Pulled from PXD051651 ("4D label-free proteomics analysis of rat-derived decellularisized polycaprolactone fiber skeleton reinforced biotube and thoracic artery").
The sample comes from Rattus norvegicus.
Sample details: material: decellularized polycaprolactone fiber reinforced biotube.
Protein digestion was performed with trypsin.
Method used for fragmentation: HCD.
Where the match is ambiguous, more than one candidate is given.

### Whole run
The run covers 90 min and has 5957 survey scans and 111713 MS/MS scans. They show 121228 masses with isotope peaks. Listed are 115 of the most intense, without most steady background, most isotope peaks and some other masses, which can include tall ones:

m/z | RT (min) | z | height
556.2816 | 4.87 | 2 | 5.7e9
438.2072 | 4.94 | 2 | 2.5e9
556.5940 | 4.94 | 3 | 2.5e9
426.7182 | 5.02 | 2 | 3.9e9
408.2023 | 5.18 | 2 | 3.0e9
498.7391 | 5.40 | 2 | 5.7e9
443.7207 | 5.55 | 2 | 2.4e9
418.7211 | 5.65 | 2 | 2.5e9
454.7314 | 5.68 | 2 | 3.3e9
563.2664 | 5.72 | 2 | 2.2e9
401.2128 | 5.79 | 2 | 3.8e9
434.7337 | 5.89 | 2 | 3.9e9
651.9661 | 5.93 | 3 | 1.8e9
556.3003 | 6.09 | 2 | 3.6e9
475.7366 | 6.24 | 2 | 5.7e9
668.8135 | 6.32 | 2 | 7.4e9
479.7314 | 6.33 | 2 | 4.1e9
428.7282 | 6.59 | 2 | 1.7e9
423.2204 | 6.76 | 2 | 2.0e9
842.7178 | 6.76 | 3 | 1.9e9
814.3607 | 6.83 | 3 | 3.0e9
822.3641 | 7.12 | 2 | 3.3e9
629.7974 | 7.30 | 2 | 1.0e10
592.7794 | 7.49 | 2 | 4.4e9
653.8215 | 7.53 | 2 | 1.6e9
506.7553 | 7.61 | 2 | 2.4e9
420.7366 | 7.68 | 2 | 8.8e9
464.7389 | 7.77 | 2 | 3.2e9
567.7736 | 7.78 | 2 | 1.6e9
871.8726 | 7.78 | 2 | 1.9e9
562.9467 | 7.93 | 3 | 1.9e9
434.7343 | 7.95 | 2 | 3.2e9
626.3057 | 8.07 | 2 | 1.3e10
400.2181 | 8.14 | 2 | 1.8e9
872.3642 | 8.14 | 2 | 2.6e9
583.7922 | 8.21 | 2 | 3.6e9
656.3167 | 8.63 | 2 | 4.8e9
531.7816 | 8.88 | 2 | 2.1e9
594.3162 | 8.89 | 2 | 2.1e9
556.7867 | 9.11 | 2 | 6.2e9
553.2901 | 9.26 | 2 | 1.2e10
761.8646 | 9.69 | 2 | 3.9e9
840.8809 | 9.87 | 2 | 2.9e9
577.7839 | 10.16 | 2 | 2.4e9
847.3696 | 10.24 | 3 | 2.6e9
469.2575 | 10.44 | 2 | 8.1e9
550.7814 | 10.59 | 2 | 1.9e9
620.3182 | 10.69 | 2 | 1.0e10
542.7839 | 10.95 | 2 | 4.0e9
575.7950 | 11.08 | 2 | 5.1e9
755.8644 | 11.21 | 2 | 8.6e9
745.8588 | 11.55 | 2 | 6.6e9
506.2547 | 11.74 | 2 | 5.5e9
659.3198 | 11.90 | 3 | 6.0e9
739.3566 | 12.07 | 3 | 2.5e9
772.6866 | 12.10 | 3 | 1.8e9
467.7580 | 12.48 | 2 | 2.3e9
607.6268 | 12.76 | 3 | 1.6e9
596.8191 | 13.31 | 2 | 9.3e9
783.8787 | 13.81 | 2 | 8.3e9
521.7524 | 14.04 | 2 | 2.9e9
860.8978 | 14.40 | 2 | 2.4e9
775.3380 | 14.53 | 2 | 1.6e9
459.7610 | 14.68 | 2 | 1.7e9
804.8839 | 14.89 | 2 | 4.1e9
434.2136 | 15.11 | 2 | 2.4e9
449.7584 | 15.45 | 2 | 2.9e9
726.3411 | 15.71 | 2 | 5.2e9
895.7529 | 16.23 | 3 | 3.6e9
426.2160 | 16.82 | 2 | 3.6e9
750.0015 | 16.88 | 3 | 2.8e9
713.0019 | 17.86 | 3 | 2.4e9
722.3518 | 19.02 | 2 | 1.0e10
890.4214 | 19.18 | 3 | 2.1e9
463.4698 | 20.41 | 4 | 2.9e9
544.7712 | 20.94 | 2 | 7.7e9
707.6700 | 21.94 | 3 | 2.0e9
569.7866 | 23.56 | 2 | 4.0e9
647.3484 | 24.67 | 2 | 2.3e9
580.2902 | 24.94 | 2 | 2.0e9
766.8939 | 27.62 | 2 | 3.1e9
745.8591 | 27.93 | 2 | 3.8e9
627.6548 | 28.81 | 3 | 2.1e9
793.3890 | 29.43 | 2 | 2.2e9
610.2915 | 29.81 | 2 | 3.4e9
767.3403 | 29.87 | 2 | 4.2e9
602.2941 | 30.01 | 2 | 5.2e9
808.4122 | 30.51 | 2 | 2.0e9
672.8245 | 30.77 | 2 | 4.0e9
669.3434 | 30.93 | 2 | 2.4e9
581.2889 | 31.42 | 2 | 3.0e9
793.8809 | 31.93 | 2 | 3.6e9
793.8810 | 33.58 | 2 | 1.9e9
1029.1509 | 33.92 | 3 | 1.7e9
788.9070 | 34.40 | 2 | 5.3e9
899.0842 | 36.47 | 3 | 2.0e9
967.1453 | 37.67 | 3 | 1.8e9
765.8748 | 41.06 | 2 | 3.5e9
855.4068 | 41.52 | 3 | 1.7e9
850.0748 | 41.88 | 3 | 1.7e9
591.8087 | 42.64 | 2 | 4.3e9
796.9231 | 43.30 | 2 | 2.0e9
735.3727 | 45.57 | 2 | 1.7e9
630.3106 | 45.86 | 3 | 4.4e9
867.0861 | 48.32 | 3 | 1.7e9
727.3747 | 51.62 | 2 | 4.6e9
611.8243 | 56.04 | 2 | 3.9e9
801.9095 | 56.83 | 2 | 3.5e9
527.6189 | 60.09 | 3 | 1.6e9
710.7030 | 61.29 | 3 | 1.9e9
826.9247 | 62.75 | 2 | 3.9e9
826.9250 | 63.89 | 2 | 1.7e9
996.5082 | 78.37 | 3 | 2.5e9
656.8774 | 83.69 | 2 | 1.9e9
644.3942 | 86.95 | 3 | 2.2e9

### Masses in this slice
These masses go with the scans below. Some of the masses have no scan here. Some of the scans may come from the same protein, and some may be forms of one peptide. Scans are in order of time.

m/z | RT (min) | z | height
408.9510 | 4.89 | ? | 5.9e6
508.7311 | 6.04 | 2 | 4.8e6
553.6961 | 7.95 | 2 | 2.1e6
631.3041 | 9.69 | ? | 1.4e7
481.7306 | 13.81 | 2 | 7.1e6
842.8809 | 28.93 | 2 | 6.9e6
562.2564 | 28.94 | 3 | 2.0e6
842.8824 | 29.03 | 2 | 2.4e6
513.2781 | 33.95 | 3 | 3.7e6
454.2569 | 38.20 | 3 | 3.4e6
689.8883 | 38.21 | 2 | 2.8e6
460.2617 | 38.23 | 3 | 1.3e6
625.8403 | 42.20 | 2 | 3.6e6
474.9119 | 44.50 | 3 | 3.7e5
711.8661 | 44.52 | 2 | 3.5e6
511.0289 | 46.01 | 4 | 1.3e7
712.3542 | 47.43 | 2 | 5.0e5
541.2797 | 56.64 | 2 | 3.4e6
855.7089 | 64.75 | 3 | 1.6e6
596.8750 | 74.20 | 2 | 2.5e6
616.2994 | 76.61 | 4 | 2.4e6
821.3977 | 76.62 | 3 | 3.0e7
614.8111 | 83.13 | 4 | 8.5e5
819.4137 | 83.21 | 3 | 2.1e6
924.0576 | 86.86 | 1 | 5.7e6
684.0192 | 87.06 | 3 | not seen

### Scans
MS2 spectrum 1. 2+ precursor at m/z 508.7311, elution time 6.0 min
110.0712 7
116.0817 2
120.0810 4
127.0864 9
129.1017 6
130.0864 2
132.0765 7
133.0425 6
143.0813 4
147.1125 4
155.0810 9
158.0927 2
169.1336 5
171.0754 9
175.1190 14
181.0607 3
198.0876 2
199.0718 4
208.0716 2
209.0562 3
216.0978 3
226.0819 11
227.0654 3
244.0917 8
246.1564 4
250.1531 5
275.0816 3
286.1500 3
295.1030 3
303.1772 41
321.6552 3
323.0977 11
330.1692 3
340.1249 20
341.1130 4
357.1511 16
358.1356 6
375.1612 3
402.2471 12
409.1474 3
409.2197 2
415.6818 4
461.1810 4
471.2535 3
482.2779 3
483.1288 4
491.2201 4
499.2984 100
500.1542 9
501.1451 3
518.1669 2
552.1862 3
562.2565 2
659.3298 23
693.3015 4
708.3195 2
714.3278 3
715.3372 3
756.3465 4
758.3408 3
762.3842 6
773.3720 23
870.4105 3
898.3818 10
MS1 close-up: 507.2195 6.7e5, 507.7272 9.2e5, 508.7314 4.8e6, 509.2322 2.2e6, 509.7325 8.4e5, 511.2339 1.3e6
Annotated peaks:
m/z 175.1190: y1
m/z 246.1564: y2
m/z 303.1772: y3
m/z 402.2471: y4
m/z 499.2984: y5
m/z 250.1531: y5^2
m/z 659.3298: y6
m/z 330.1692: y6^2
m/z 773.3720: y7
m/z 244.0917: b2
m/z 358.1356: b3
m/z 518.1669: b4
m/z 158.0927: y1-NH3
m/z 286.1500: y3-NH3
m/z 321.6552: y6-NH3^2
m/z 756.3465: y7-NH3
m/z 226.0819: b2-H2O
m/z 227.0654: b2-NH3
m/z 340.1249: b3-H2O
m/z 341.1130: b3-NH3
m/z 500.1542: b4-H2O
m/z 501.1451: b4-NH3
m/z 216.0978: a2
m/z 275.0816: int. NC[+57.0215]
m/z 133.0425: immonium C(cam)
Plausible peptides: {"ENNC[+57.0215]PVGAR": "99%"}
Source protein: Collagen alpha-5(VI) chain (Col6a5, A0A0G2JTX7)

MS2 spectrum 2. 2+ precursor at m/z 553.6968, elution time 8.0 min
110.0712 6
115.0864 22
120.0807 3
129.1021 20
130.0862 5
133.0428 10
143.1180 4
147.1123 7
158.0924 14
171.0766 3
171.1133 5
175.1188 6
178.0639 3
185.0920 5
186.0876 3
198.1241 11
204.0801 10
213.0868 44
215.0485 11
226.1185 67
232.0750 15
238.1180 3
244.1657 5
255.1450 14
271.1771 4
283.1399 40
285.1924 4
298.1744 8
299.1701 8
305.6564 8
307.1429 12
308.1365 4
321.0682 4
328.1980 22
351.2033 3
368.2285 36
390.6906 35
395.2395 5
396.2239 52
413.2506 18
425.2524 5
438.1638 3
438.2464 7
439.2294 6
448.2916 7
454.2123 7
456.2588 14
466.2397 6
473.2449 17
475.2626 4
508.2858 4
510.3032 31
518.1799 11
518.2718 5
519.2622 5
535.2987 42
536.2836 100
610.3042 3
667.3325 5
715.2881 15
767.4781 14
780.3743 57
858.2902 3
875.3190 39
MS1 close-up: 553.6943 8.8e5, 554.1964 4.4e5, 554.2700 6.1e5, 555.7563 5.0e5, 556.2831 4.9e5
Annotated peaks:
m/z 147.1123: y1
m/z 307.1429: y2
m/z 454.2123: y3
m/z 715.2881: y5
m/z 875.3190: y6
m/z 438.1638: y6^2
m/z 518.1799: y7^2
m/z 232.0750: b2
m/z 129.1021: y1-H2O
m/z 130.0862: y1-NH3
m/z 858.2902: y6-NH3
m/z 204.0801: a2
m/z 120.0807: immonium F
m/z 133.0428: immonium C(cam)
Plausible peptides: {"AC[+57.0215]C[+57.0215]C[+57.0215]TFC[+57.0215]K": "90%"}
Source protein: Collagen alpha-5(VI) chain (Col6a5, A0A0G2JTX7)

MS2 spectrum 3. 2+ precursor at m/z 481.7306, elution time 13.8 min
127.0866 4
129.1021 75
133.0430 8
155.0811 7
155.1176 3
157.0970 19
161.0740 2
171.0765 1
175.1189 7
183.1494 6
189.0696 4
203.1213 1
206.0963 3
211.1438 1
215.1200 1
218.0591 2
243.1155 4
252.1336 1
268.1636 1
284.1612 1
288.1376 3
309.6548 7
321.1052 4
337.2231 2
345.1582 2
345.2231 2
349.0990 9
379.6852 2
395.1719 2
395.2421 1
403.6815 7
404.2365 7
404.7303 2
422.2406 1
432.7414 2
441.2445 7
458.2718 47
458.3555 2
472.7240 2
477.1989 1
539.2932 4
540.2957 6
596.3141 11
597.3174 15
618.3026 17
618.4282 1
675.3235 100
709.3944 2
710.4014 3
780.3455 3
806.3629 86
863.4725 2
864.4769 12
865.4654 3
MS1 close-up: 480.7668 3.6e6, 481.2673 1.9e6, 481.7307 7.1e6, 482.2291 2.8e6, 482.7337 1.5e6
Annotated peaks:
m/z 175.1189: y1
m/z 345.2231: y3
m/z 458.2718: y4
m/z 618.3026: y5
m/z 309.6548: y5^2
m/z 675.3235: y6
m/z 806.3629: y7
m/z 403.6815: y7^2
m/z 157.0970: b2
m/z 288.1376: b3
m/z 345.1582: b4
m/z 441.2445: y4-NH3
m/z 395.1719: y7-NH3^2
m/z 129.1021: a2
m/z 472.7240: prec-H2O^2
m/z 161.0740: int. MG-CO
m/z 171.0765: int. P[+15.9949]G
m/z 189.0696: int. MG
m/z 218.0591: int. GC[+57.0215]
m/z 284.1612: int. P[+15.9949]GI
m/z 349.0990: int. MGC[+57.0215]
m/z 133.0430: immonium C(cam)
Plausible peptides: {"GVMGC[+57.0215]P[+15.9949]GIR": "90%"}
Source protein: Collagen alpha-5(VI) chain (Col6a5, A0A0G2JTX7)

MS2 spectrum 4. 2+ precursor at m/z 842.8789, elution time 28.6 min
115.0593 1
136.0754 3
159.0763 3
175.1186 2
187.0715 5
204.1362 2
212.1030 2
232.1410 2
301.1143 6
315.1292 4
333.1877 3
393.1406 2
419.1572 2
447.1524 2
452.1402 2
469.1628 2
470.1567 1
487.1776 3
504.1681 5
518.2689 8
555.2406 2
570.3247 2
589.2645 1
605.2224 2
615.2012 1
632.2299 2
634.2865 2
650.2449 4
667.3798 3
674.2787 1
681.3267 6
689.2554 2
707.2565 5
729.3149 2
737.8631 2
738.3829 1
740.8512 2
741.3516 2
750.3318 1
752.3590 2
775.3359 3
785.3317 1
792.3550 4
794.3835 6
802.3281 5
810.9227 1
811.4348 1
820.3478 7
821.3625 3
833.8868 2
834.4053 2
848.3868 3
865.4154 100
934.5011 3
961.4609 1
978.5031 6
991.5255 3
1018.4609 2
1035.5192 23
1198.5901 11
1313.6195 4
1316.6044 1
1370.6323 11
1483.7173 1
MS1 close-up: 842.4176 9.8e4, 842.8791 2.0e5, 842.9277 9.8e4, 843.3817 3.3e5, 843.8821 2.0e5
Annotated peaks:
m/z 175.1186: y1
m/z 232.1410: y2
m/z 333.1877: y3
m/z 518.2689: y5
m/z 681.3267: y6
m/z 752.3590: y7
m/z 865.4154: y8
m/z 978.5031: y9
m/z 1035.5192: y10
m/z 1198.5901: y11
m/z 1313.6195: y12
m/z 1370.6323: y13
m/z 187.0715: b2
m/z 315.1292: b3
m/z 487.1776: b5
m/z 650.2449: b6
m/z 707.2565: b7
m/z 820.3478: b8
m/z 848.3868: y8-NH3
m/z 961.4609: y9-NH3
m/z 740.8512: y14-H2O^2
m/z 469.1628: b5-H2O
m/z 470.1567: b5-NH3
m/z 632.2299: b6-H2O
m/z 689.2554: b7-H2O
m/z 802.3281: b8-H2O
m/z 159.0763: a2
m/z 792.3550: a8
m/z 833.8868: prec-H2O^2
m/z 301.1143: int. QGD
m/z 393.1406: int. GDYG
m/z 634.2865: int. P[+15.9949]AYGQT
m/z 136.0754: immonium Y
m/z 741.3516: y14-H2O^2 13C
Plausible peptides: {"GEQGDYGIP[+15.9949]AYGQTGR": "90%"}
Source protein: Collagen alpha-5(VI) chain (Col6a5, A0A0G2JTX7)

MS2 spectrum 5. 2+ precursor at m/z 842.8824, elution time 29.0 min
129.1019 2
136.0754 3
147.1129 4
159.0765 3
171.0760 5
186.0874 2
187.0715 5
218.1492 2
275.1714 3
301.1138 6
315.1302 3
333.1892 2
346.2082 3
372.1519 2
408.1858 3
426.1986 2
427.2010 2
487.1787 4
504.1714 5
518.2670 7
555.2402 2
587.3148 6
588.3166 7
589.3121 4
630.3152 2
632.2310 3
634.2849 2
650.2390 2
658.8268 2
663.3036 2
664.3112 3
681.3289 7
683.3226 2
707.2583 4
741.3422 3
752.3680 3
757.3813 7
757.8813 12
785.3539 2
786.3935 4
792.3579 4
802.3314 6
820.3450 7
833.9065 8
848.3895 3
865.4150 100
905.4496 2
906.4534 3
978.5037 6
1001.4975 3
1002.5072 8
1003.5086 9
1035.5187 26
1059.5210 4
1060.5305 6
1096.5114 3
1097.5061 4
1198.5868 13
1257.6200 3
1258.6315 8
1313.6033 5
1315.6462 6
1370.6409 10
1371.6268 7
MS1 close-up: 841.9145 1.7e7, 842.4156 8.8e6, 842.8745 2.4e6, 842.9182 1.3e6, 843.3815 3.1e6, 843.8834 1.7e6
The same precursor as scan 4 and at about the same time. The peaks in common include scan 4's y6, y7, y8, y9, y10, y11, y12 and y13.
Annotated peaks:
m/z 333.1892: y3
m/z 518.2670: y5
m/z 681.3289: y6
m/z 752.3680: y7
m/z 865.4150: y8
m/z 978.5037: y9
m/z 1035.5187: y10
m/z 1198.5868: y11
m/z 1313.6033: y12
m/z 1370.6409: y13
m/z 187.0715: b2
m/z 315.1302: b3
m/z 372.1519: b4
m/z 487.1787: b5
m/z 650.2390: b6
m/z 707.2583: b7
m/z 820.3450: b8
m/z 664.3112: y6-NH3
m/z 848.3895: y8-NH3
m/z 741.3422: y14-NH3^2
m/z 632.2310: b6-H2O
m/z 802.3314: b8-H2O
m/z 159.0765: a2
m/z 186.0874: int. QG
m/z 301.1138: int. QGD
m/z 634.2849: int. P[+15.9949]AYGQT
m/z 136.0754: immonium Y
Plausible peptides: {"GEQGDYGIP[+15.9949]AYGQTGR": "90%"}
Source protein: Collagen alpha-5(VI) chain (Col6a5, A0A0G2JTX7)

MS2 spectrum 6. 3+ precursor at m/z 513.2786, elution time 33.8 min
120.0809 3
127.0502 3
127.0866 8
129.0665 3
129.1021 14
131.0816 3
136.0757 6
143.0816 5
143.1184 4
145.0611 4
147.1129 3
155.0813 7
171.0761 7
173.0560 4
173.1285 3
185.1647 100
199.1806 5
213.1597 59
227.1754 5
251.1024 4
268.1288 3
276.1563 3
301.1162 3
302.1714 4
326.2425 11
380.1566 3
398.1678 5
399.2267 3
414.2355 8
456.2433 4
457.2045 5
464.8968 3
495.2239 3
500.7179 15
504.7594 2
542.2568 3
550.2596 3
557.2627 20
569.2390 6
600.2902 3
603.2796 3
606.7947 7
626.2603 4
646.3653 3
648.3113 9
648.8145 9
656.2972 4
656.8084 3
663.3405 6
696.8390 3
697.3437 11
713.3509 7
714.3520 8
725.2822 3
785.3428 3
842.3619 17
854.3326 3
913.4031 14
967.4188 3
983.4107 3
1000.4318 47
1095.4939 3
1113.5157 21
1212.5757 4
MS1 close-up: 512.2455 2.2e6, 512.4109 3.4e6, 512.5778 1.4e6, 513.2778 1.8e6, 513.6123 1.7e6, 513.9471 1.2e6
Annotated peaks:
m/z 147.1129: y1
m/z 276.1563: y2
m/z 542.2568: y4
m/z 656.2972: y5
m/z 785.3428: y6
m/z 842.3619: y7
m/z 913.4031: y8
m/z 457.2045: y8^2
m/z 1000.4318: y9
m/z 500.7179: y9^2
m/z 1113.5157: y10
m/z 557.2627: y10^2
m/z 1212.5757: y11
m/z 606.7947: y11^2
m/z 663.3405: y12^2
m/z 213.1597: b2
m/z 326.2425: b3
m/z 129.1021: y1-H2O
m/z 983.4107: y9-NH3
m/z 1095.4939: y10-H2O
m/z 185.1647: a2
m/z 129.0665: int. AG
m/z 199.1806: int. II-CO
m/z 227.1754: int. II
m/z 301.1162: int. GEN
Plausible peptides: {"VIIVISAGENHEEK": "99%"}
Source protein: Collagen alpha-5(VI) chain (Col6a5, A0A0G2JTX7)

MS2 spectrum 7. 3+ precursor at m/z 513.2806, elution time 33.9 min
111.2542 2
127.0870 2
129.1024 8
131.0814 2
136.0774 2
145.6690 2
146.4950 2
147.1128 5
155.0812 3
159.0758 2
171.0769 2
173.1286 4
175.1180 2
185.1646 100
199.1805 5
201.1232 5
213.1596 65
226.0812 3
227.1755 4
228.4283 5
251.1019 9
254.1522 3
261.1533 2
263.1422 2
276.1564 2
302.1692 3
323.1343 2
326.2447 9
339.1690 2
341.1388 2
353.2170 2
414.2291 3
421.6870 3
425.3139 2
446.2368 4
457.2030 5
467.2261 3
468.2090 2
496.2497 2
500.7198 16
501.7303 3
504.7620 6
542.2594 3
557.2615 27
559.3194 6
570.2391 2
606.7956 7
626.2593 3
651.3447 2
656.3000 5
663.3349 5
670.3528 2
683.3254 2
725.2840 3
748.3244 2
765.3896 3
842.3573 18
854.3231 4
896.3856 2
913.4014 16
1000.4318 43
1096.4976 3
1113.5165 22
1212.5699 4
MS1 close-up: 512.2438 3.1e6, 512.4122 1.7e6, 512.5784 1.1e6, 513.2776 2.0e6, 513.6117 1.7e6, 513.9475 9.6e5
The same precursor as scan 6 and at about the same time. Recurring here: scan 6's y8, y8^2, y9, y9^2, y10, y10^2, y11^2 and y12^2.
Annotated peaks:
m/z 147.1128: y1
m/z 276.1564: y2
m/z 542.2594: y4
m/z 656.3000: y5
m/z 842.3573: y7
m/z 421.6870: y7^2
m/z 913.4014: y8
m/z 457.2030: y8^2
m/z 1000.4318: y9
m/z 500.7198: y9^2
m/z 1113.5165: y10
m/z 557.2615: y10^2
m/z 606.7956: y11^2
m/z 663.3349: y12^2
m/z 213.1596: b2
m/z 326.2447: b3
m/z 425.3139: b4
m/z 129.1024: y1-H2O
m/z 1096.4976: y10-NH3
m/z 185.1646: a2
m/z 131.0814: int. SA-CO
m/z 159.0758: int. SA
m/z 173.1286: int. IS-CO
m/z 199.1805: int. II-CO
m/z 201.1232: int. IS
m/z 227.1755: int. II
Plausible peptides: {"VIIVISAGENHEEK": "99%"}
Source protein: Collagen alpha-5(VI) chain (Col6a5, A0A0G2JTX7)

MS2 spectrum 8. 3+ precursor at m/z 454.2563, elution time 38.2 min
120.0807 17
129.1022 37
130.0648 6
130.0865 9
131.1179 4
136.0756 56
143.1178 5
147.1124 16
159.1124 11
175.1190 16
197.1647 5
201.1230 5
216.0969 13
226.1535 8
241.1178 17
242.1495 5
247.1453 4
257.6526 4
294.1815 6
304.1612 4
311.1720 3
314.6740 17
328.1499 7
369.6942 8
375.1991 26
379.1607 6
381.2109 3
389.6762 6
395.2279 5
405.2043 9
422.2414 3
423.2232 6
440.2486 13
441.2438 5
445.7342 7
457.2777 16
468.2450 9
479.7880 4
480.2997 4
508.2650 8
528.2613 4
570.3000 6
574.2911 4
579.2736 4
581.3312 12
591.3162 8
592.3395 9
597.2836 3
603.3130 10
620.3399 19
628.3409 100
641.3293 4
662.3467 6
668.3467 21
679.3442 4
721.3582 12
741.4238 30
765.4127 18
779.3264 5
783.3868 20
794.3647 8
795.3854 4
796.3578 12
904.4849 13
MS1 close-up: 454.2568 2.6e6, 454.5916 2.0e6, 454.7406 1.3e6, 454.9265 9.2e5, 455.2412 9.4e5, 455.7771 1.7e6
Annotated peaks:
m/z 175.1190: y1
m/z 304.1612: y2
m/z 375.1991: y3
m/z 628.3409: y6
m/z 314.6740: y6^2
m/z 741.4238: y7
m/z 904.4849: y8
m/z 457.2777: b4
m/z 620.3399: b5
m/z 508.2650: y9-NH3^2
m/z 440.2486: b4-NH3
m/z 603.3130: b5-NH3
m/z 201.1230: int. LS
m/z 216.0969: int. SQ
m/z 379.1607: int. SQY
m/z 136.0756: immonium Y
Plausible peptides: {"KLSQYLGT[-18.0106]IAER": "85%", "something unlisted": "15%"}
Source protein: Collagen alpha-5(VI) chain (Col6a5, A0A0G2JTX7)

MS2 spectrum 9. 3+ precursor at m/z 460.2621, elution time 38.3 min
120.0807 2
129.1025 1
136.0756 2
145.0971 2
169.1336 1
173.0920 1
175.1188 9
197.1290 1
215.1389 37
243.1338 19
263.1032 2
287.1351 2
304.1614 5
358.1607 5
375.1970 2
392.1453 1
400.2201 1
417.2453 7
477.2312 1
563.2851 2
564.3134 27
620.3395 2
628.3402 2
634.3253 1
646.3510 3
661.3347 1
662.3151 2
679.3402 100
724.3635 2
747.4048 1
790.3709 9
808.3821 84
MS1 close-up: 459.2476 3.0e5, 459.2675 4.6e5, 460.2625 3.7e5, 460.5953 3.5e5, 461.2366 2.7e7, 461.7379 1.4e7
Compared with scan 8, this peptide measures about 18.02 Da heavier. Recurring here: that scan's b5, y1, y2 and y3. Moved by the same mass: that scan's y6 to 646.3510.
Annotated peaks:
m/z 175.1188: y1
m/z 304.1614: y2
m/z 375.1970: y3
m/z 646.3510: y6
m/z 620.3395: b5
m/z 287.1351: y2-NH3
m/z 628.3402: y6-H2O
m/z 136.0756: immonium Y
Plausible peptides: {"KLSQYLGTIAER": "90%"}
Source protein: Collagen alpha-5(VI) chain (Col6a5, A0A0G2JTX7)
Apparently also in the isolation window: IEDFLER (2+), giving b2 243.1338, b3 358.1607, y3 417.2453, y4 564.3134, y5 679.3402, y6 808.3821

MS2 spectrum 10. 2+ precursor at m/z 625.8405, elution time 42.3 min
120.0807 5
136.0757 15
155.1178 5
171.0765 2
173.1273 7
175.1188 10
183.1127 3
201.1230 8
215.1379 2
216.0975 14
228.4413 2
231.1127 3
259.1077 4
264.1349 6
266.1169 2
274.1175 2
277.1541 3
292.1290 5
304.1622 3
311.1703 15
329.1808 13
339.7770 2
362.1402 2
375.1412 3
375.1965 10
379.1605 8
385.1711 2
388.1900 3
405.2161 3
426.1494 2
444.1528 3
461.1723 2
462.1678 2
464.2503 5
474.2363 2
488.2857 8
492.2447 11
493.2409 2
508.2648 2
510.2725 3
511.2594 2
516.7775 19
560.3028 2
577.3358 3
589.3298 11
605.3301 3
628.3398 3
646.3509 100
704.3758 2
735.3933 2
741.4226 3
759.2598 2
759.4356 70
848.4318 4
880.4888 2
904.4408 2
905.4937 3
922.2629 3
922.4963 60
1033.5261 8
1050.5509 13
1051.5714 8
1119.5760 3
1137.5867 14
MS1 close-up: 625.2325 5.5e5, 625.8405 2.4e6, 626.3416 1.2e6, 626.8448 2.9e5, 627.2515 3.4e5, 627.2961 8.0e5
Compared with scan 9, this peptide measures about 128.10 Da lighter. Shared peaks include that scan's y1, y2, y3 and y6. Moved by the same mass: that scan's b5 to 492.2447 (b4 here).
Annotated peaks:
m/z 175.1188: y1
m/z 304.1622: y2
m/z 375.1965: y3
m/z 488.2857: y4
m/z 589.3298: y5
m/z 646.3509: y6
m/z 759.4356: y7
m/z 922.4963: y8
m/z 1050.5509: y9
m/z 1137.5867: y10
m/z 201.1230: b2
m/z 329.1808: b3
m/z 492.2447: b4
m/z 605.3301: b5
m/z 628.3398: y6-H2O
m/z 741.4226: y7-H2O
m/z 1033.5261: y9-NH3
m/z 516.7775: y9-H2O^2
m/z 1119.5760: y10-H2O
m/z 183.1127: b2-H2O
m/z 311.1703: b3-H2O
m/z 474.2363: b4-H2O
m/z 173.1273: a2
m/z 464.2503: a4
m/z 577.3358: a5
m/z 215.1379: int. TI
m/z 216.0975: int. SQ
m/z 264.1349: int. QY-CO
m/z 277.1541: int. YL
m/z 292.1290: int. QY
m/z 379.1605: int. SQY
m/z 405.2161: int. QYL
m/z 136.0757: immonium Y
Plausible peptides: {"LSQYLGTIAER": "99%"}
Source protein: Collagen alpha-5(VI) chain (Col6a5, A0A0G2JTX7)

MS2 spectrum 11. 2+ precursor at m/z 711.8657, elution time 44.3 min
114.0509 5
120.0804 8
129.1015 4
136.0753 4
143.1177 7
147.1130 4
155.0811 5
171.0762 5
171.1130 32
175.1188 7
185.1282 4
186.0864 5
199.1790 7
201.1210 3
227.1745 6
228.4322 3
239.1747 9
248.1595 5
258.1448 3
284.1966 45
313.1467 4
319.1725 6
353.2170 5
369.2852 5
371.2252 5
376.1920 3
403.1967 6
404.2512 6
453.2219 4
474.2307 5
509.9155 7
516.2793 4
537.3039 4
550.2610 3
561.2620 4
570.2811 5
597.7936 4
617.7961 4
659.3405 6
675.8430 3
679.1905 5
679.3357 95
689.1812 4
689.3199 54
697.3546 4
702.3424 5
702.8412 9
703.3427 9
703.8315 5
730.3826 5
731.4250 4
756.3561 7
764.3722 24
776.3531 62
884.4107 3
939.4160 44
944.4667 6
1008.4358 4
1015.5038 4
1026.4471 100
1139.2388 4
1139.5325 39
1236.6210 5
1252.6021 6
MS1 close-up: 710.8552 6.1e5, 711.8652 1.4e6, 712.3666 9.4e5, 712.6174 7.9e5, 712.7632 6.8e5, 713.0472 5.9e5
Annotated peaks:
m/z 175.1188: y1
m/z 376.1920: y3
m/z 689.3199: y6
m/z 776.3531: y7
m/z 939.4160: y8
m/z 1026.4471: y9
m/z 1139.5325: y10
m/z 171.1130: b2
m/z 284.1966: b3
m/z 1008.4358: y9-H2O
m/z 561.2620: y10-H2O^2
m/z 143.1177: a2
m/z 185.1282: int. AL
m/z 199.1790: int. LL-CO
m/z 201.1210: int. LS
m/z 227.1745: int. LL
m/z 136.0753: immonium Y
Plausible peptides: {"VALLSYSPSENSR": "99%"}
Source protein: Collagen alpha-5(VI) chain (Col6a5, A0A0G2JTX7)

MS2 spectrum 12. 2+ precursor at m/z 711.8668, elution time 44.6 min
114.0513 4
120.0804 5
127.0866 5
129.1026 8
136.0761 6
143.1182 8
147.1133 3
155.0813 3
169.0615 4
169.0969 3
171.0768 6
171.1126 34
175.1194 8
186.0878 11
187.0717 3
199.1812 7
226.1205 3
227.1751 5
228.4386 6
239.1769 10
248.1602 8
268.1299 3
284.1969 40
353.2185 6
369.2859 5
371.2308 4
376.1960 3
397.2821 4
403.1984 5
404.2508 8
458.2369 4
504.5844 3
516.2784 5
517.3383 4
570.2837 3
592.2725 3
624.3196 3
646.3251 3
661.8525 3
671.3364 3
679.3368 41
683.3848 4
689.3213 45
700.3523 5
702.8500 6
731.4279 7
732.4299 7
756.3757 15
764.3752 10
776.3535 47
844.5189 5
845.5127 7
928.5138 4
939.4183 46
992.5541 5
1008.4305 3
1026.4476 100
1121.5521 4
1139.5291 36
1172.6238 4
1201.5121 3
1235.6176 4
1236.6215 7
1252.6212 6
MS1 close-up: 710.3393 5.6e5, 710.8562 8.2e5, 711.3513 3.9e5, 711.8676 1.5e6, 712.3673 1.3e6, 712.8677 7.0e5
The same precursor as scan 11 and at about the same time. Shared peaks include that scan's b3, y1, y3, y6, y7, y8, y9 and y10.
Annotated peaks:
m/z 175.1194: y1
m/z 376.1960: y3
m/z 592.2725: y5
m/z 689.3213: y6
m/z 776.3535: y7
m/z 939.4183: y8
m/z 1026.4476: y9
m/z 1139.5291: y10
m/z 1252.6212: y11
m/z 171.1126: b2
m/z 284.1969: b3
m/z 397.2821: b4
m/z 1008.4305: y9-H2O
m/z 143.1182: a2
m/z 369.2859: a4
m/z 199.1812: int. LL-CO
m/z 227.1751: int. LL
m/z 136.0761: immonium Y
Plausible peptides: {"VALLSYSPSENSR": "99%"}
Source protein: Collagen alpha-5(VI) chain (Col6a5, A0A0G2JTX7)

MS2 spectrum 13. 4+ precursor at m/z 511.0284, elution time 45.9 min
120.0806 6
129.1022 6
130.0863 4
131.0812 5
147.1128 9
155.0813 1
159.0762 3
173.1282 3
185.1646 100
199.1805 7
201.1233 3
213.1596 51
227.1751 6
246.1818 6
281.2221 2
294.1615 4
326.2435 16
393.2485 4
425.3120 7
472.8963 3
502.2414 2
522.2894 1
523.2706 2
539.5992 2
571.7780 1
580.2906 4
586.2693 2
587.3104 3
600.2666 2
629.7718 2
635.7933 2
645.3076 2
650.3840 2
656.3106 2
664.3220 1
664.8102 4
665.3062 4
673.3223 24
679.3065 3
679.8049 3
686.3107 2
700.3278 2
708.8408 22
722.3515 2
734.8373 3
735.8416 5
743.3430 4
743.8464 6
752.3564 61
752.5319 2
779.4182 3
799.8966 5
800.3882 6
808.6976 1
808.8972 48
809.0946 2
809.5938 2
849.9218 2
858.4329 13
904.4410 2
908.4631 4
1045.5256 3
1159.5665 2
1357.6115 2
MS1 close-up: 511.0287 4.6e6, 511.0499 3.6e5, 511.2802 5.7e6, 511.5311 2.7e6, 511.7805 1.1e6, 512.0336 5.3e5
Compared with scan 7, the neutral mass is about 503.26 Da heavier. Shared peaks include scan 7's b2, b3, b4 and y1. Shifted by that mass, divided by the ion's charge: scan 7's y4 to 1045.5256 (y8 here), y5 to 1159.5665 (y9 here), y7^2 to 673.3223 (y11^2 here), y8^2 to 708.8408 (y12^2 here), y9^2 to 752.3564 (y13^2 here).
Annotated peaks:
m/z 147.1128: y1
m/z 246.1818: y2
m/z 393.2485: y3
m/z 522.2894: y4
m/z 650.3840: y5
m/z 908.4631: y7
m/z 1045.5256: y8
m/z 523.2706: y8^2
m/z 1159.5665: y9
m/z 580.2906: y9^2
m/z 673.3223: y11^2
m/z 708.8408: y12^2
m/z 472.8963: y12^3
m/z 752.3564: y13^2
m/z 808.8972: y14^2
m/z 539.5992: y14^3
m/z 858.4329: y15^2
m/z 213.1596: b2
m/z 326.2435: b3
m/z 425.3120: b4
m/z 129.1022: y1-H2O
m/z 130.0863: y1-NH3
m/z 571.7780: y9-NH3^2
m/z 664.3220: y11-H2O^2
m/z 664.8102: y11-NH3^2
m/z 700.3278: y12-NH3^2
m/z 743.3430: y13-H2O^2
m/z 743.8464: y13-NH3^2
m/z 799.8966: y14-H2O^2
m/z 800.3882: y14-NH3^2
m/z 849.9218: y15-NH3^2
m/z 185.1646: a2
m/z 131.0812: int. SA-CO
m/z 159.0762: int. SA
m/z 173.1282: int. IS-CO
m/z 199.1805: int. II-CO
m/z 201.1233: int. IS
m/z 227.1751: int. II
m/z 120.0806: immonium F
m/z 665.3062: y11-NH3^2 13C
Plausible peptides: {"VIIVISAGENHEEKEFVK": "99%"}
Source protein: Collagen alpha-5(VI) chain (Col6a5, A0A0G2JTX7)

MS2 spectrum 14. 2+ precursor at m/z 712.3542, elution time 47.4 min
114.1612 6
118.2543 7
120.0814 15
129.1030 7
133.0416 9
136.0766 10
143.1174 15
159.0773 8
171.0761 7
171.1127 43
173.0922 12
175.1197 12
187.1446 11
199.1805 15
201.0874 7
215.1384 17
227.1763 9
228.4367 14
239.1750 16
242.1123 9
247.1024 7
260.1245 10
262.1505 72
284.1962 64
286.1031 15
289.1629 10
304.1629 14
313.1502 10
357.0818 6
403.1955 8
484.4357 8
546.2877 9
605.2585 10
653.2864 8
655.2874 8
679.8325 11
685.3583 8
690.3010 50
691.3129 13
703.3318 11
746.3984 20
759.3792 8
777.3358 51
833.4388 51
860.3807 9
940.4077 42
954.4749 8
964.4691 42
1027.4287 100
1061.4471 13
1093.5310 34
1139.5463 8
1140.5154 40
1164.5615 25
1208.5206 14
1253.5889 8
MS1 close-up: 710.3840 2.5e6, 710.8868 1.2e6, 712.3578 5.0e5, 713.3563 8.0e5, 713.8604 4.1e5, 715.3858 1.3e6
Relative to scan 12, the neutral mass is about 0.97 Da heavier. The peaks in common include scan 12's b2, b3 and y1. Shifted by that mass: that scan's y6 to 690.3010, y7 to 777.3358, y8 to 940.4077, y9 to 1027.4287, y10 to 1140.5154.
Annotated peaks:
m/z 175.1197: y1
m/z 262.1505: y2
m/z 690.3010: y6
m/z 777.3358: y7
m/z 940.4077: y8
m/z 1027.4287: y9
m/z 1140.5154: y10
m/z 1253.5889: y11
m/z 171.1127: b2
m/z 284.1962: b3
m/z 143.1174: a2
m/z 199.1805: int. LL-CO
m/z 227.1763: int. LL
m/z 136.0766: immonium Y
Plausible peptides: {"VALLSYSPSEN[+0.9840]SR": "98%"}
Source protein: Collagen alpha-5(VI) chain (Col6a5, A0A0G2JTX7)

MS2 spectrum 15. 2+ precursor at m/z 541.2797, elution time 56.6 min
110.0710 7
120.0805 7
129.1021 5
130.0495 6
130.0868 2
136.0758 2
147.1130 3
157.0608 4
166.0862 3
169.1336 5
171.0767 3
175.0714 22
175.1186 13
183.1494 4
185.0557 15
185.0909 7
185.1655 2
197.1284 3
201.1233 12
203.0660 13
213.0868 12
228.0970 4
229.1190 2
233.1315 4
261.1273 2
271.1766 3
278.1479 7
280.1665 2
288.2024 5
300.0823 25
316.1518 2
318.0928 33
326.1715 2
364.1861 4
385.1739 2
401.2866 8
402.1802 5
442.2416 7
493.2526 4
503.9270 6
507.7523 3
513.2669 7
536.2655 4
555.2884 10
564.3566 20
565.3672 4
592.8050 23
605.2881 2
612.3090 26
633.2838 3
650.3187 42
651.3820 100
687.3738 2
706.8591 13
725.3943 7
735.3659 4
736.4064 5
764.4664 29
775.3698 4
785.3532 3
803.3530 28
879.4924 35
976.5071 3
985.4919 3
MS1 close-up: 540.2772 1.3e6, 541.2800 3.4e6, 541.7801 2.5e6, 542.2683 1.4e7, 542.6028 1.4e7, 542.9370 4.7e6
Annotated peaks:
m/z 175.1186: y1
m/z 288.2024: y2
m/z 401.2866: y3
m/z 651.3820: y5
m/z 764.4664: y6
m/z 879.4924: y7
m/z 203.0660: b2
m/z 318.0928: b3
m/z 271.1766: y2-NH3
m/z 185.0557: b2-H2O
m/z 300.0823: b3-H2O
m/z 175.0714: a2
m/z 201.1233: int. IS
m/z 229.1190: int. DI
m/z 316.1518: int. SDI
m/z 364.1861: int. ISY
m/z 136.0758: immonium Y
Plausible peptides: {"DSDISYLIR": "99%"}
Source protein: Collagen alpha-5(VI) chain (Col6a5, A0A0G2JTX7)

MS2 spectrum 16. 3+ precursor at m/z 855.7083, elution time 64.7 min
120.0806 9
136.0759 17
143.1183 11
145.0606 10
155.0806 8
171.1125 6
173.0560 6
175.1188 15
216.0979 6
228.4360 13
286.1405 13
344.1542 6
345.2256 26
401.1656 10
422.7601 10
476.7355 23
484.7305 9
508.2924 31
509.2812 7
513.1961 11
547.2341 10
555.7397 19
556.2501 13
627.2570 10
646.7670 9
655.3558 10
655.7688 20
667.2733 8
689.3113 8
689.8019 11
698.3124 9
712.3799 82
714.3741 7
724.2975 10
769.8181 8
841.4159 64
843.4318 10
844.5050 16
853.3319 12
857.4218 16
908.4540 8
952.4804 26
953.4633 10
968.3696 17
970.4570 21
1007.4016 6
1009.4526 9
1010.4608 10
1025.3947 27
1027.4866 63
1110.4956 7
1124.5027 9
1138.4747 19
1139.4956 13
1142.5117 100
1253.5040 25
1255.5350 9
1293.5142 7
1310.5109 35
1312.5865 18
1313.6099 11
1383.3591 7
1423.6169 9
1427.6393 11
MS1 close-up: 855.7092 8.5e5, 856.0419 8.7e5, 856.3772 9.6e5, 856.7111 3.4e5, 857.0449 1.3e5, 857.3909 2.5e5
Annotated peaks:
m/z 175.1188: y1
m/z 345.2256: y3
m/z 508.2924: y4
m/z 655.3558: y5
m/z 712.3799: y6
m/z 841.4159: y7
m/z 970.4570: y8
m/z 1027.4866: y9
m/z 1142.5117: y10
m/z 1427.6393: y13
m/z 145.0606: b2
m/z 216.0979: b3
m/z 344.1542: b4
m/z 667.2733: b7
m/z 724.2975: b8
m/z 853.3319: b9
m/z 968.3696: b10
m/z 1025.3947: b11
m/z 513.1961: b11^2
m/z 1138.4747: b12
m/z 1253.5040: b13
m/z 627.2570: b13^2
m/z 1310.5109: b14
m/z 655.7688: b14^2
m/z 1423.6169: b15
m/z 769.8181: b16^2
m/z 476.7355: y8-H2O^2
m/z 1010.4608: y9-NH3
m/z 1124.5027: y10-H2O
m/z 1009.4526: y19-H2O^2
m/z 1293.5142: b14-NH3
m/z 646.7670: b14-H2O^2
m/z 143.1183: int. GL-CO
m/z 171.1125: int. GL
m/z 173.0560: int. DG
m/z 286.1405: int. DGL
m/z 401.1656: int. DGLD
m/z 120.0806: immonium F
m/z 136.0759: immonium Y
Plausible peptides: {"SGAQGEHGEDGLDGLDGEEGFYGLR": "99%"}
Source protein: Collagen alpha-5(VI) chain (Col6a5, A0A0G2JTX7)

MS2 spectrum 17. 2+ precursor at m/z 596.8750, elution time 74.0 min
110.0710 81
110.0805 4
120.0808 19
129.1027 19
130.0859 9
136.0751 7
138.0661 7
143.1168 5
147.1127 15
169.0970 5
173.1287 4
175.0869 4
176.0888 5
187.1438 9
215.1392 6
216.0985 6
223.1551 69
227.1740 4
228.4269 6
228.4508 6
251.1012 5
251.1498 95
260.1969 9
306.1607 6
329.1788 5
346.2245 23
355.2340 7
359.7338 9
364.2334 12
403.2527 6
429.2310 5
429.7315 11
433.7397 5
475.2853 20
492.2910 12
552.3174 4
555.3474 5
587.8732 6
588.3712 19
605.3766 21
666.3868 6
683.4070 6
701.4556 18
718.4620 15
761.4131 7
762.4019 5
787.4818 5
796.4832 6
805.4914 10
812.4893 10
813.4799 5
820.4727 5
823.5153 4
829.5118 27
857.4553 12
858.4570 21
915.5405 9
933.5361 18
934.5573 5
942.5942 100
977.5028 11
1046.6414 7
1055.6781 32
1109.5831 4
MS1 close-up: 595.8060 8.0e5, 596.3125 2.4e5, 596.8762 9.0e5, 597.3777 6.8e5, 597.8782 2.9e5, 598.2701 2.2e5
Annotated peaks:
m/z 147.1127: y1
m/z 260.1969: y2
m/z 475.2853: y4
m/z 588.3712: y5
m/z 701.4556: y6
m/z 829.5118: y7
m/z 942.5942: y8
m/z 1055.6781: y9
m/z 251.1498: b2
m/z 364.2334: b3
m/z 492.2910: b4
m/z 605.3766: b5
m/z 718.4620: b6
m/z 359.7338: b6^2
m/z 805.4914: b7
m/z 403.2527: b7^2
m/z 1046.6414: b9
m/z 129.1027: y1-H2O
m/z 130.0859: y1-NH3
m/z 812.4893: y7-NH3
m/z 346.2245: b3-H2O
m/z 787.4818: b7-H2O
m/z 915.5405: b8-H2O
m/z 223.1551: a2
m/z 587.8732: prec-H2O^2
m/z 216.0985: int. SQ
m/z 227.1740: int. LL
m/z 329.1788: int. LSQ
m/z 355.2340: int. LLQ
m/z 110.0710: immonium H
Plausible peptides: {"HLLQLLSQIK": "99%"}
Source protein: Collagen alpha-5(VI) chain (Col6a5, A0A0G2JTX7)

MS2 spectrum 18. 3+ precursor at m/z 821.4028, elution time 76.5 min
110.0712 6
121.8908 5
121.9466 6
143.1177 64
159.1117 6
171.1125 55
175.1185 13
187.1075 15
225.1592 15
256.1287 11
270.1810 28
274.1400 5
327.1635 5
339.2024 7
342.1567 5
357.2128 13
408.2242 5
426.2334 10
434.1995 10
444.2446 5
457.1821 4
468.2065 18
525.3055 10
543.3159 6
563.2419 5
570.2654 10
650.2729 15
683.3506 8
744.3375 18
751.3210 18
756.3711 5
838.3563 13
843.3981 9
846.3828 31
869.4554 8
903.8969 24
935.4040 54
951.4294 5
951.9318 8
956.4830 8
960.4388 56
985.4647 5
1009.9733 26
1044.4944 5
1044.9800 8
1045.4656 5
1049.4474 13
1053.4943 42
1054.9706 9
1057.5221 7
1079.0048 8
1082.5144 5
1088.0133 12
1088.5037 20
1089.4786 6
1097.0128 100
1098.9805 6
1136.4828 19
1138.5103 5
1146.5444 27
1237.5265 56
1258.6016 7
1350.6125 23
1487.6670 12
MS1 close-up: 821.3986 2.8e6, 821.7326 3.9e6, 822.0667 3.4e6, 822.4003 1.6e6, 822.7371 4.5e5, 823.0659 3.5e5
Annotated peaks:
m/z 175.1185: y1
m/z 434.1995: y4
m/z 563.2419: y5
m/z 650.2729: y6
m/z 751.3210: y7
m/z 838.3563: y8
m/z 935.4040: y9
m/z 468.2065: y9^2
m/z 1049.4474: y10
m/z 1136.4828: y11
m/z 1237.5265: y12
m/z 1350.6125: y13
m/z 1487.6670: y14
m/z 744.3375: y14^2
m/z 846.3828: y16^2
m/z 903.8969: y17^2
m/z 960.4388: y18^2
m/z 1009.9733: y19^2
m/z 1053.4943: y20^2
m/z 1097.0128: y21^2
m/z 1146.5444: y22^2
m/z 171.1125: b2
m/z 270.1810: b3
m/z 357.2128: b4
m/z 444.2446: b5
m/z 543.3159: b6
m/z 951.4294: y18-H2O^2
m/z 951.9318: y18-NH3^2
m/z 1044.9800: y20-NH3^2
m/z 339.2024: b4-H2O
m/z 426.2334: b5-H2O
m/z 525.3055: b6-H2O
m/z 143.1177: a2
m/z 159.1117: int. VS-CO
m/z 187.1075: int. VS
m/z 256.1287: int. VSS-H2O
m/z 274.1400: int. VSS
m/z 342.1567: int. GFH
m/z 457.1821: int. DGFH
m/z 110.0712: immonium H
Plausible peptides: {"GLVSSVIDGFHITSNPSTSESGDR": "90%"}
Source protein: Collagen alpha-5(VI) chain (Col6a5, A0A0G2JTX7)

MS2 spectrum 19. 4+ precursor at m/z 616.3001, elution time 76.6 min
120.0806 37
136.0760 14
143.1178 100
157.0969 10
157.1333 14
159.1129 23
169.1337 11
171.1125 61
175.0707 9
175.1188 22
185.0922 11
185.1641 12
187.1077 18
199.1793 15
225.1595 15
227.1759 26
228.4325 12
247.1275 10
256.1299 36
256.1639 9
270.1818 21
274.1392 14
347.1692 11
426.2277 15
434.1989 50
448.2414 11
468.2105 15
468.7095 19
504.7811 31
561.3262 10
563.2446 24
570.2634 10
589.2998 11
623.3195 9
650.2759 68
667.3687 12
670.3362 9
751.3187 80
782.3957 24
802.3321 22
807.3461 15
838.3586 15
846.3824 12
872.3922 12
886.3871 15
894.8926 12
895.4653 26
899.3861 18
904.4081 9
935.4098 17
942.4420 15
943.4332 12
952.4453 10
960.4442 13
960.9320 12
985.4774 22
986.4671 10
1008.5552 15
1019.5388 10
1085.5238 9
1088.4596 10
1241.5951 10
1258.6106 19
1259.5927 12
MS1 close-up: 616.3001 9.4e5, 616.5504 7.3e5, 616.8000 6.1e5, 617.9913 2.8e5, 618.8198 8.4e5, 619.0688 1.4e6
The same neutral mass as scan 18, at another charge and at about the same time. The peaks in common include scan 18's y5, y6, y7, y8, y9, y9^2, y16^2 and y18^2.
Annotated peaks:
m/z 175.1188: y1
m/z 347.1692: y3
m/z 434.1989: y4
m/z 563.2446: y5
m/z 650.2759: y6
m/z 751.3187: y7
m/z 838.3586: y8
m/z 935.4098: y9
m/z 468.2105: y9^2
m/z 846.3824: y16^2
m/z 960.4442: y18^2
m/z 171.1125: b2
m/z 270.1818: b3
m/z 894.8926: y17-H2O^2
m/z 426.2277: b5-H2O
m/z 143.1178: a2
m/z 157.0969: int. PS-CO
m/z 159.1129: int. VS-CO
m/z 175.0707: int. SS
m/z 185.0922: int. PS
m/z 187.1077: int. VS
m/z 256.1299: int. VSS-H2O
m/z 274.1392: int. VSS
m/z 120.0806: immonium F
Plausible peptides: {"GLVSSVIDGFHITSNPSTSESGDR": "99%"}
Source protein: Collagen alpha-5(VI) chain (Col6a5, A0A0G2JTX7)

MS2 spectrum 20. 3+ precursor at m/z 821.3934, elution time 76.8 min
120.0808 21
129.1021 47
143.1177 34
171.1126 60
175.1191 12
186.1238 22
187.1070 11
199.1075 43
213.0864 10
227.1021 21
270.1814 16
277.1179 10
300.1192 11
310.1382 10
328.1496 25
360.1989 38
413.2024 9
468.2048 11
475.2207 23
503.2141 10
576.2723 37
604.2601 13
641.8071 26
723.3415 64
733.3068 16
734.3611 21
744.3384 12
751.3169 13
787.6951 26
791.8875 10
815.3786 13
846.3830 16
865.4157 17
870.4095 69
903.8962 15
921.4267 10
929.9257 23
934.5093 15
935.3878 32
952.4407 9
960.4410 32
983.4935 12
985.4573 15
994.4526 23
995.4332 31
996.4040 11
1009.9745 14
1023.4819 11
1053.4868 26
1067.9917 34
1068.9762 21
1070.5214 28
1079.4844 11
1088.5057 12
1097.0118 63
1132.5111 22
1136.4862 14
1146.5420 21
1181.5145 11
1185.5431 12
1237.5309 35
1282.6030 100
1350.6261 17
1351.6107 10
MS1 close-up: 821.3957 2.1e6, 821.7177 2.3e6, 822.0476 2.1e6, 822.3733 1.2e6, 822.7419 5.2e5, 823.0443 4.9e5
Same neutral mass as scan 19, at another charge and at about the same time. Recurring here: that scan's b2, b3, y1, y7, y9^2, y16^2 and y18^2.
Annotated peaks:
m/z 175.1191: y1
m/z 751.3169: y7
m/z 468.2048: y9^2
m/z 1136.4862: y11
m/z 1237.5309: y12
m/z 1350.6261: y13
m/z 744.3384: y14^2
m/z 846.3830: y16^2
m/z 903.8962: y17^2
m/z 960.4410: y18^2
m/z 1009.9745: y19^2
m/z 1053.4868: y20^2
m/z 1097.0118: y21^2
m/z 1146.5420: y22^2
m/z 171.1126: b2
m/z 270.1814: b3
m/z 733.3068: y7-H2O
m/z 1088.5057: y21-NH3^2
m/z 143.1177: a2
m/z 120.0808: immonium F
Plausible peptides: {"GLVSSVIDGFHITSNPSTSESGDR": "90%"}
Source protein: Collagen alpha-5(VI) chain (Col6a5, A0A0G2JTX7)

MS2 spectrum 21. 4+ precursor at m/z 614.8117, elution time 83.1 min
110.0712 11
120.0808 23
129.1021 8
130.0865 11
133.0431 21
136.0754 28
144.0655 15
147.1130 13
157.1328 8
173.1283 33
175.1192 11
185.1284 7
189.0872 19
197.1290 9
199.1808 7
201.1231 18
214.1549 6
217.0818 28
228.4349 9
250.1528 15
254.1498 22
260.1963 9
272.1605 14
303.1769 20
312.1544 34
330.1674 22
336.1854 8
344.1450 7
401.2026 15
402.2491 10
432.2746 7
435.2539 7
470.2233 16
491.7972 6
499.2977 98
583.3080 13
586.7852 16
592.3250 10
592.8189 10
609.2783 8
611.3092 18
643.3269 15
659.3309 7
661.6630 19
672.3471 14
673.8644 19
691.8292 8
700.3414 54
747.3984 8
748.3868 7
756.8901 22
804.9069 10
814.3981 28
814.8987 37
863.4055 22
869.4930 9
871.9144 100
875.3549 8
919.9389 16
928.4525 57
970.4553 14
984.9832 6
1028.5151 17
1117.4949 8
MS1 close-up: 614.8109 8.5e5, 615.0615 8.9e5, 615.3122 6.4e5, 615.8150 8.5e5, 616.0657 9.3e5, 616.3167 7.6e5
Against scan 1, the neutral mass is about 1439.77 Da heavier. Shared peaks include scan 1's y1, y3, y4, y5, y5^2 and y6.
Annotated peaks:
m/z 175.1192: y1
m/z 303.1769: y3
m/z 402.2491: y4
m/z 499.2977: y5
m/z 250.1528: y5^2
m/z 659.3309: y6
m/z 586.7852: y10^2
m/z 643.3269: y11^2
m/z 700.3414: y12^2
m/z 756.8901: y13^2
m/z 814.3981: y14^2
m/z 871.9144: y15^2
m/z 928.4525: y16^2
m/z 984.9832: y17^2
m/z 1028.5151: y18^2
m/z 747.3984: y20^3
m/z 217.0818: b2
m/z 330.1674: b3
m/z 401.2026: b4
m/z 691.8292: y12-NH3^2
m/z 748.3868: y13-NH3^2
m/z 863.4055: y15-NH3^2
m/z 919.9389: y16-NH3^2
m/z 312.1544: b3-H2O
m/z 470.2233: b5-H2O
m/z 583.3080: b6-H2O
m/z 970.4553: b17-H2O^2
m/z 189.0872: a2
m/z 157.1328: int. IA-CO
m/z 173.1283: int. SI-CO
m/z 185.1284: int. IA
m/z 197.1290: int. PV
m/z 201.1231: int. SI
m/z 254.1498: int. PVG
m/z 272.1605: int. IAS
m/z 344.1450: int. IDD
m/z 133.0431: immonium C(cam)
m/z 814.8987: y14^2 13C
Plausible peptides: {"DTIASIIDDLNIRENNC[+57.0215]PVGAR": "99%"}
Source protein: Collagen alpha-5(VI) chain (Col6a5, A0A0G2JTX7)

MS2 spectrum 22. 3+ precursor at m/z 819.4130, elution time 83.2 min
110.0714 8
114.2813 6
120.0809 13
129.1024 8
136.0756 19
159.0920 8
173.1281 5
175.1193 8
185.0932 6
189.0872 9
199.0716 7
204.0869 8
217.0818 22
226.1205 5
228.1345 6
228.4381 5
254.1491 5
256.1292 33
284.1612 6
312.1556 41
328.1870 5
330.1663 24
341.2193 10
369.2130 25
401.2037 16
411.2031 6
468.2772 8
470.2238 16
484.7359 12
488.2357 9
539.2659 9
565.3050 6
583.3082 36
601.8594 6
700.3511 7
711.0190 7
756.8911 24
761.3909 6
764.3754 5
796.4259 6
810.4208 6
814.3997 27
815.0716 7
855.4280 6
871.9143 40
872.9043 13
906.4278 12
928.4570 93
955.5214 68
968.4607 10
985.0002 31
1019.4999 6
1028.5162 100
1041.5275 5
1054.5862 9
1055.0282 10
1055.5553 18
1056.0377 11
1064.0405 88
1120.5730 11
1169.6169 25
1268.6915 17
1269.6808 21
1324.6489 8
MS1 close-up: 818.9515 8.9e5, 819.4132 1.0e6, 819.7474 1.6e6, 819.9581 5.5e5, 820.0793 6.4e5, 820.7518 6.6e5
The same neutral mass as scan 21, in a different charge state and at about the same time. Recurring here: that scan's y1, y12^2, y13^2, y14^2, y15^2, y16^2, y17^2 and y18^2.
Annotated peaks:
m/z 175.1193: y1
m/z 700.3511: y12^2
m/z 756.8911: y13^2
m/z 814.3997: y14^2
m/z 871.9143: y15^2
m/z 928.4570: y16^2
m/z 985.0002: y17^2
m/z 1028.5162: y18^2
m/z 1064.0405: y19^2
m/z 1120.5730: y20^2
m/z 217.0818: b2
m/z 330.1663: b3
m/z 401.2037: b4
m/z 488.2357: b5
m/z 1055.0282: y19-H2O^2
m/z 199.0716: b2-H2O
m/z 312.1556: b3-H2O
m/z 470.2238: b5-H2O
m/z 583.3082: b6-H2O
m/z 189.0872: a2
m/z 228.1345: int. LN
m/z 254.1491: int. PVG
m/z 341.2193: int. LNI
Plausible peptides: {"DTIASIIDDLNIRENNC[+57.0215]PVGAR": "90%"}
Source protein: Collagen alpha-5(VI) chain (Col6a5, A0A0G2JTX7)

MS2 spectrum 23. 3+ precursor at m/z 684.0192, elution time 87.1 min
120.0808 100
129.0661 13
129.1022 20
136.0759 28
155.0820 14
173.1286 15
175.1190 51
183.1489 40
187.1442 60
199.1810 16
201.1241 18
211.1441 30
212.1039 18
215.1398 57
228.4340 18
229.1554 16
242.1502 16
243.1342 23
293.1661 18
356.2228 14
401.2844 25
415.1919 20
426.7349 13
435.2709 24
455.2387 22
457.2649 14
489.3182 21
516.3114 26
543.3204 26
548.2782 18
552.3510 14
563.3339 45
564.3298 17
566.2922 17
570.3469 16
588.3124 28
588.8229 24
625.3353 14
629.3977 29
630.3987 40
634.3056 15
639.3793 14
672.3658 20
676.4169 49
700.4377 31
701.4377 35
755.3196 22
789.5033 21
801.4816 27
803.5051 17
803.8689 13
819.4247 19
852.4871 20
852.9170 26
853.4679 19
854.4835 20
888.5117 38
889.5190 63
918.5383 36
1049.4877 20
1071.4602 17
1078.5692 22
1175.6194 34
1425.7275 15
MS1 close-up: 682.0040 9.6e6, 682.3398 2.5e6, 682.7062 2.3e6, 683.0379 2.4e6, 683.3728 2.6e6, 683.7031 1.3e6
Annotated peaks:
m/z 175.1190: y1
m/z 435.2709: y3
m/z 563.3339: y4
m/z 676.4169: y5
m/z 789.5033: y6
m/z 918.5383: y7
m/z 1078.5692: y8
m/z 1175.6194: y9
m/z 588.3124: y9^2
m/z 1425.7275: y11
m/z 415.1919: b5
m/z 625.3353: b7
m/z 212.1039: b3-H2O
m/z 120.0808: immonium F
m/z 136.0759: immonium Y
Plausible peptides: {"GTAGQPIYSPC[+57.0215]ELIQFLR": "99%"}
Source protein: Collagen alpha-5(VI) chain (Col6a5, A0A0G2JTX7)

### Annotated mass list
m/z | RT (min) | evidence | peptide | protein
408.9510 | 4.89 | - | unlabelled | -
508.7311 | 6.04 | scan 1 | ENNC[+57.0215]PVGAR | Col6a5
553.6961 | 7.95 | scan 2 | AC[+57.0215]C[+57.0215]C[+57.0215]TFC[+57.0215]K | Col6a5
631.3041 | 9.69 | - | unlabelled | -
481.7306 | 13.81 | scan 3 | GVMGC[+57.0215]P[+15.9949]GIR | Col6a5
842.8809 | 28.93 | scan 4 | GEQGDYGIP[+15.9949]AYGQTGR | Col6a5
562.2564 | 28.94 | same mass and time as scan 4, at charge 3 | GEQGDYGIP[+15.9949]AYGQTGR | Col6a5
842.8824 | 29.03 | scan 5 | GEQGDYGIP[+15.9949]AYGQTGR | Col6a5
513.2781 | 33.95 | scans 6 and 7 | VIIVISAGENHEEK | Col6a5
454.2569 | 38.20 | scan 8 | KLSQYLGT[-18.0106]IAER | Col6a5
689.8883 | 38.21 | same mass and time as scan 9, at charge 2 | KLSQYLGTIAER | Col6a5
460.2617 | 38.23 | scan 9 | KLSQYLGTIAER | Col6a5
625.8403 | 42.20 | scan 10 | LSQYLGTIAER | Col6a5
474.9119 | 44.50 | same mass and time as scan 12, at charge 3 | VALLSYSPSENSR | Col6a5
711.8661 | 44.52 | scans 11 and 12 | VALLSYSPSENSR | Col6a5
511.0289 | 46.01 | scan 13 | VIIVISAGENHEEKEFVK | Col6a5
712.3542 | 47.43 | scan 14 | VALLSYSPSEN[+0.9840]SR | Col6a5
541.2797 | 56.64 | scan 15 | DSDISYLIR | Col6a5
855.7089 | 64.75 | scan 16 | SGAQGEHGEDGLDGLDGEEGFYGLR | Col6a5
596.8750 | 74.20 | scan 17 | HLLQLLSQIK | Col6a5
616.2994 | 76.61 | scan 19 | GLVSSVIDGFHITSNPSTSESGDR | Col6a5
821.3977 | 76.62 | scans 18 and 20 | GLVSSVIDGFHITSNPSTSESGDR | Col6a5
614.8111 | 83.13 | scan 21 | DTIASIIDDLNIRENNC[+57.0215]PVGAR | Col6a5
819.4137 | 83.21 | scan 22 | DTIASIIDDLNIRENNC[+57.0215]PVGAR | Col6a5
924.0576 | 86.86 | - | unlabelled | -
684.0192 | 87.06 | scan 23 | GTAGQPIYSPC[+57.0215]ELIQFLR | Col6a5

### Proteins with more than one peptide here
- Scans 1, 2, 3, 4, 5, 6, 7, 8, 9, 10, 11, 12, 13, 14, 15, 16, 17, 18, 19, 20, 21, 22 and 23: 15 peptides of Collagen alpha-5(VI) chain (Col6a5, A0A0G2JTX7). These scans cover residues 1399-1418, 1466-1474, 1483-1507, 1674-1689, 1751-1768, 1805-1826, 1833-1841, 1850-1859, 2011-2047 and 2107-2124 of its 2635 residues.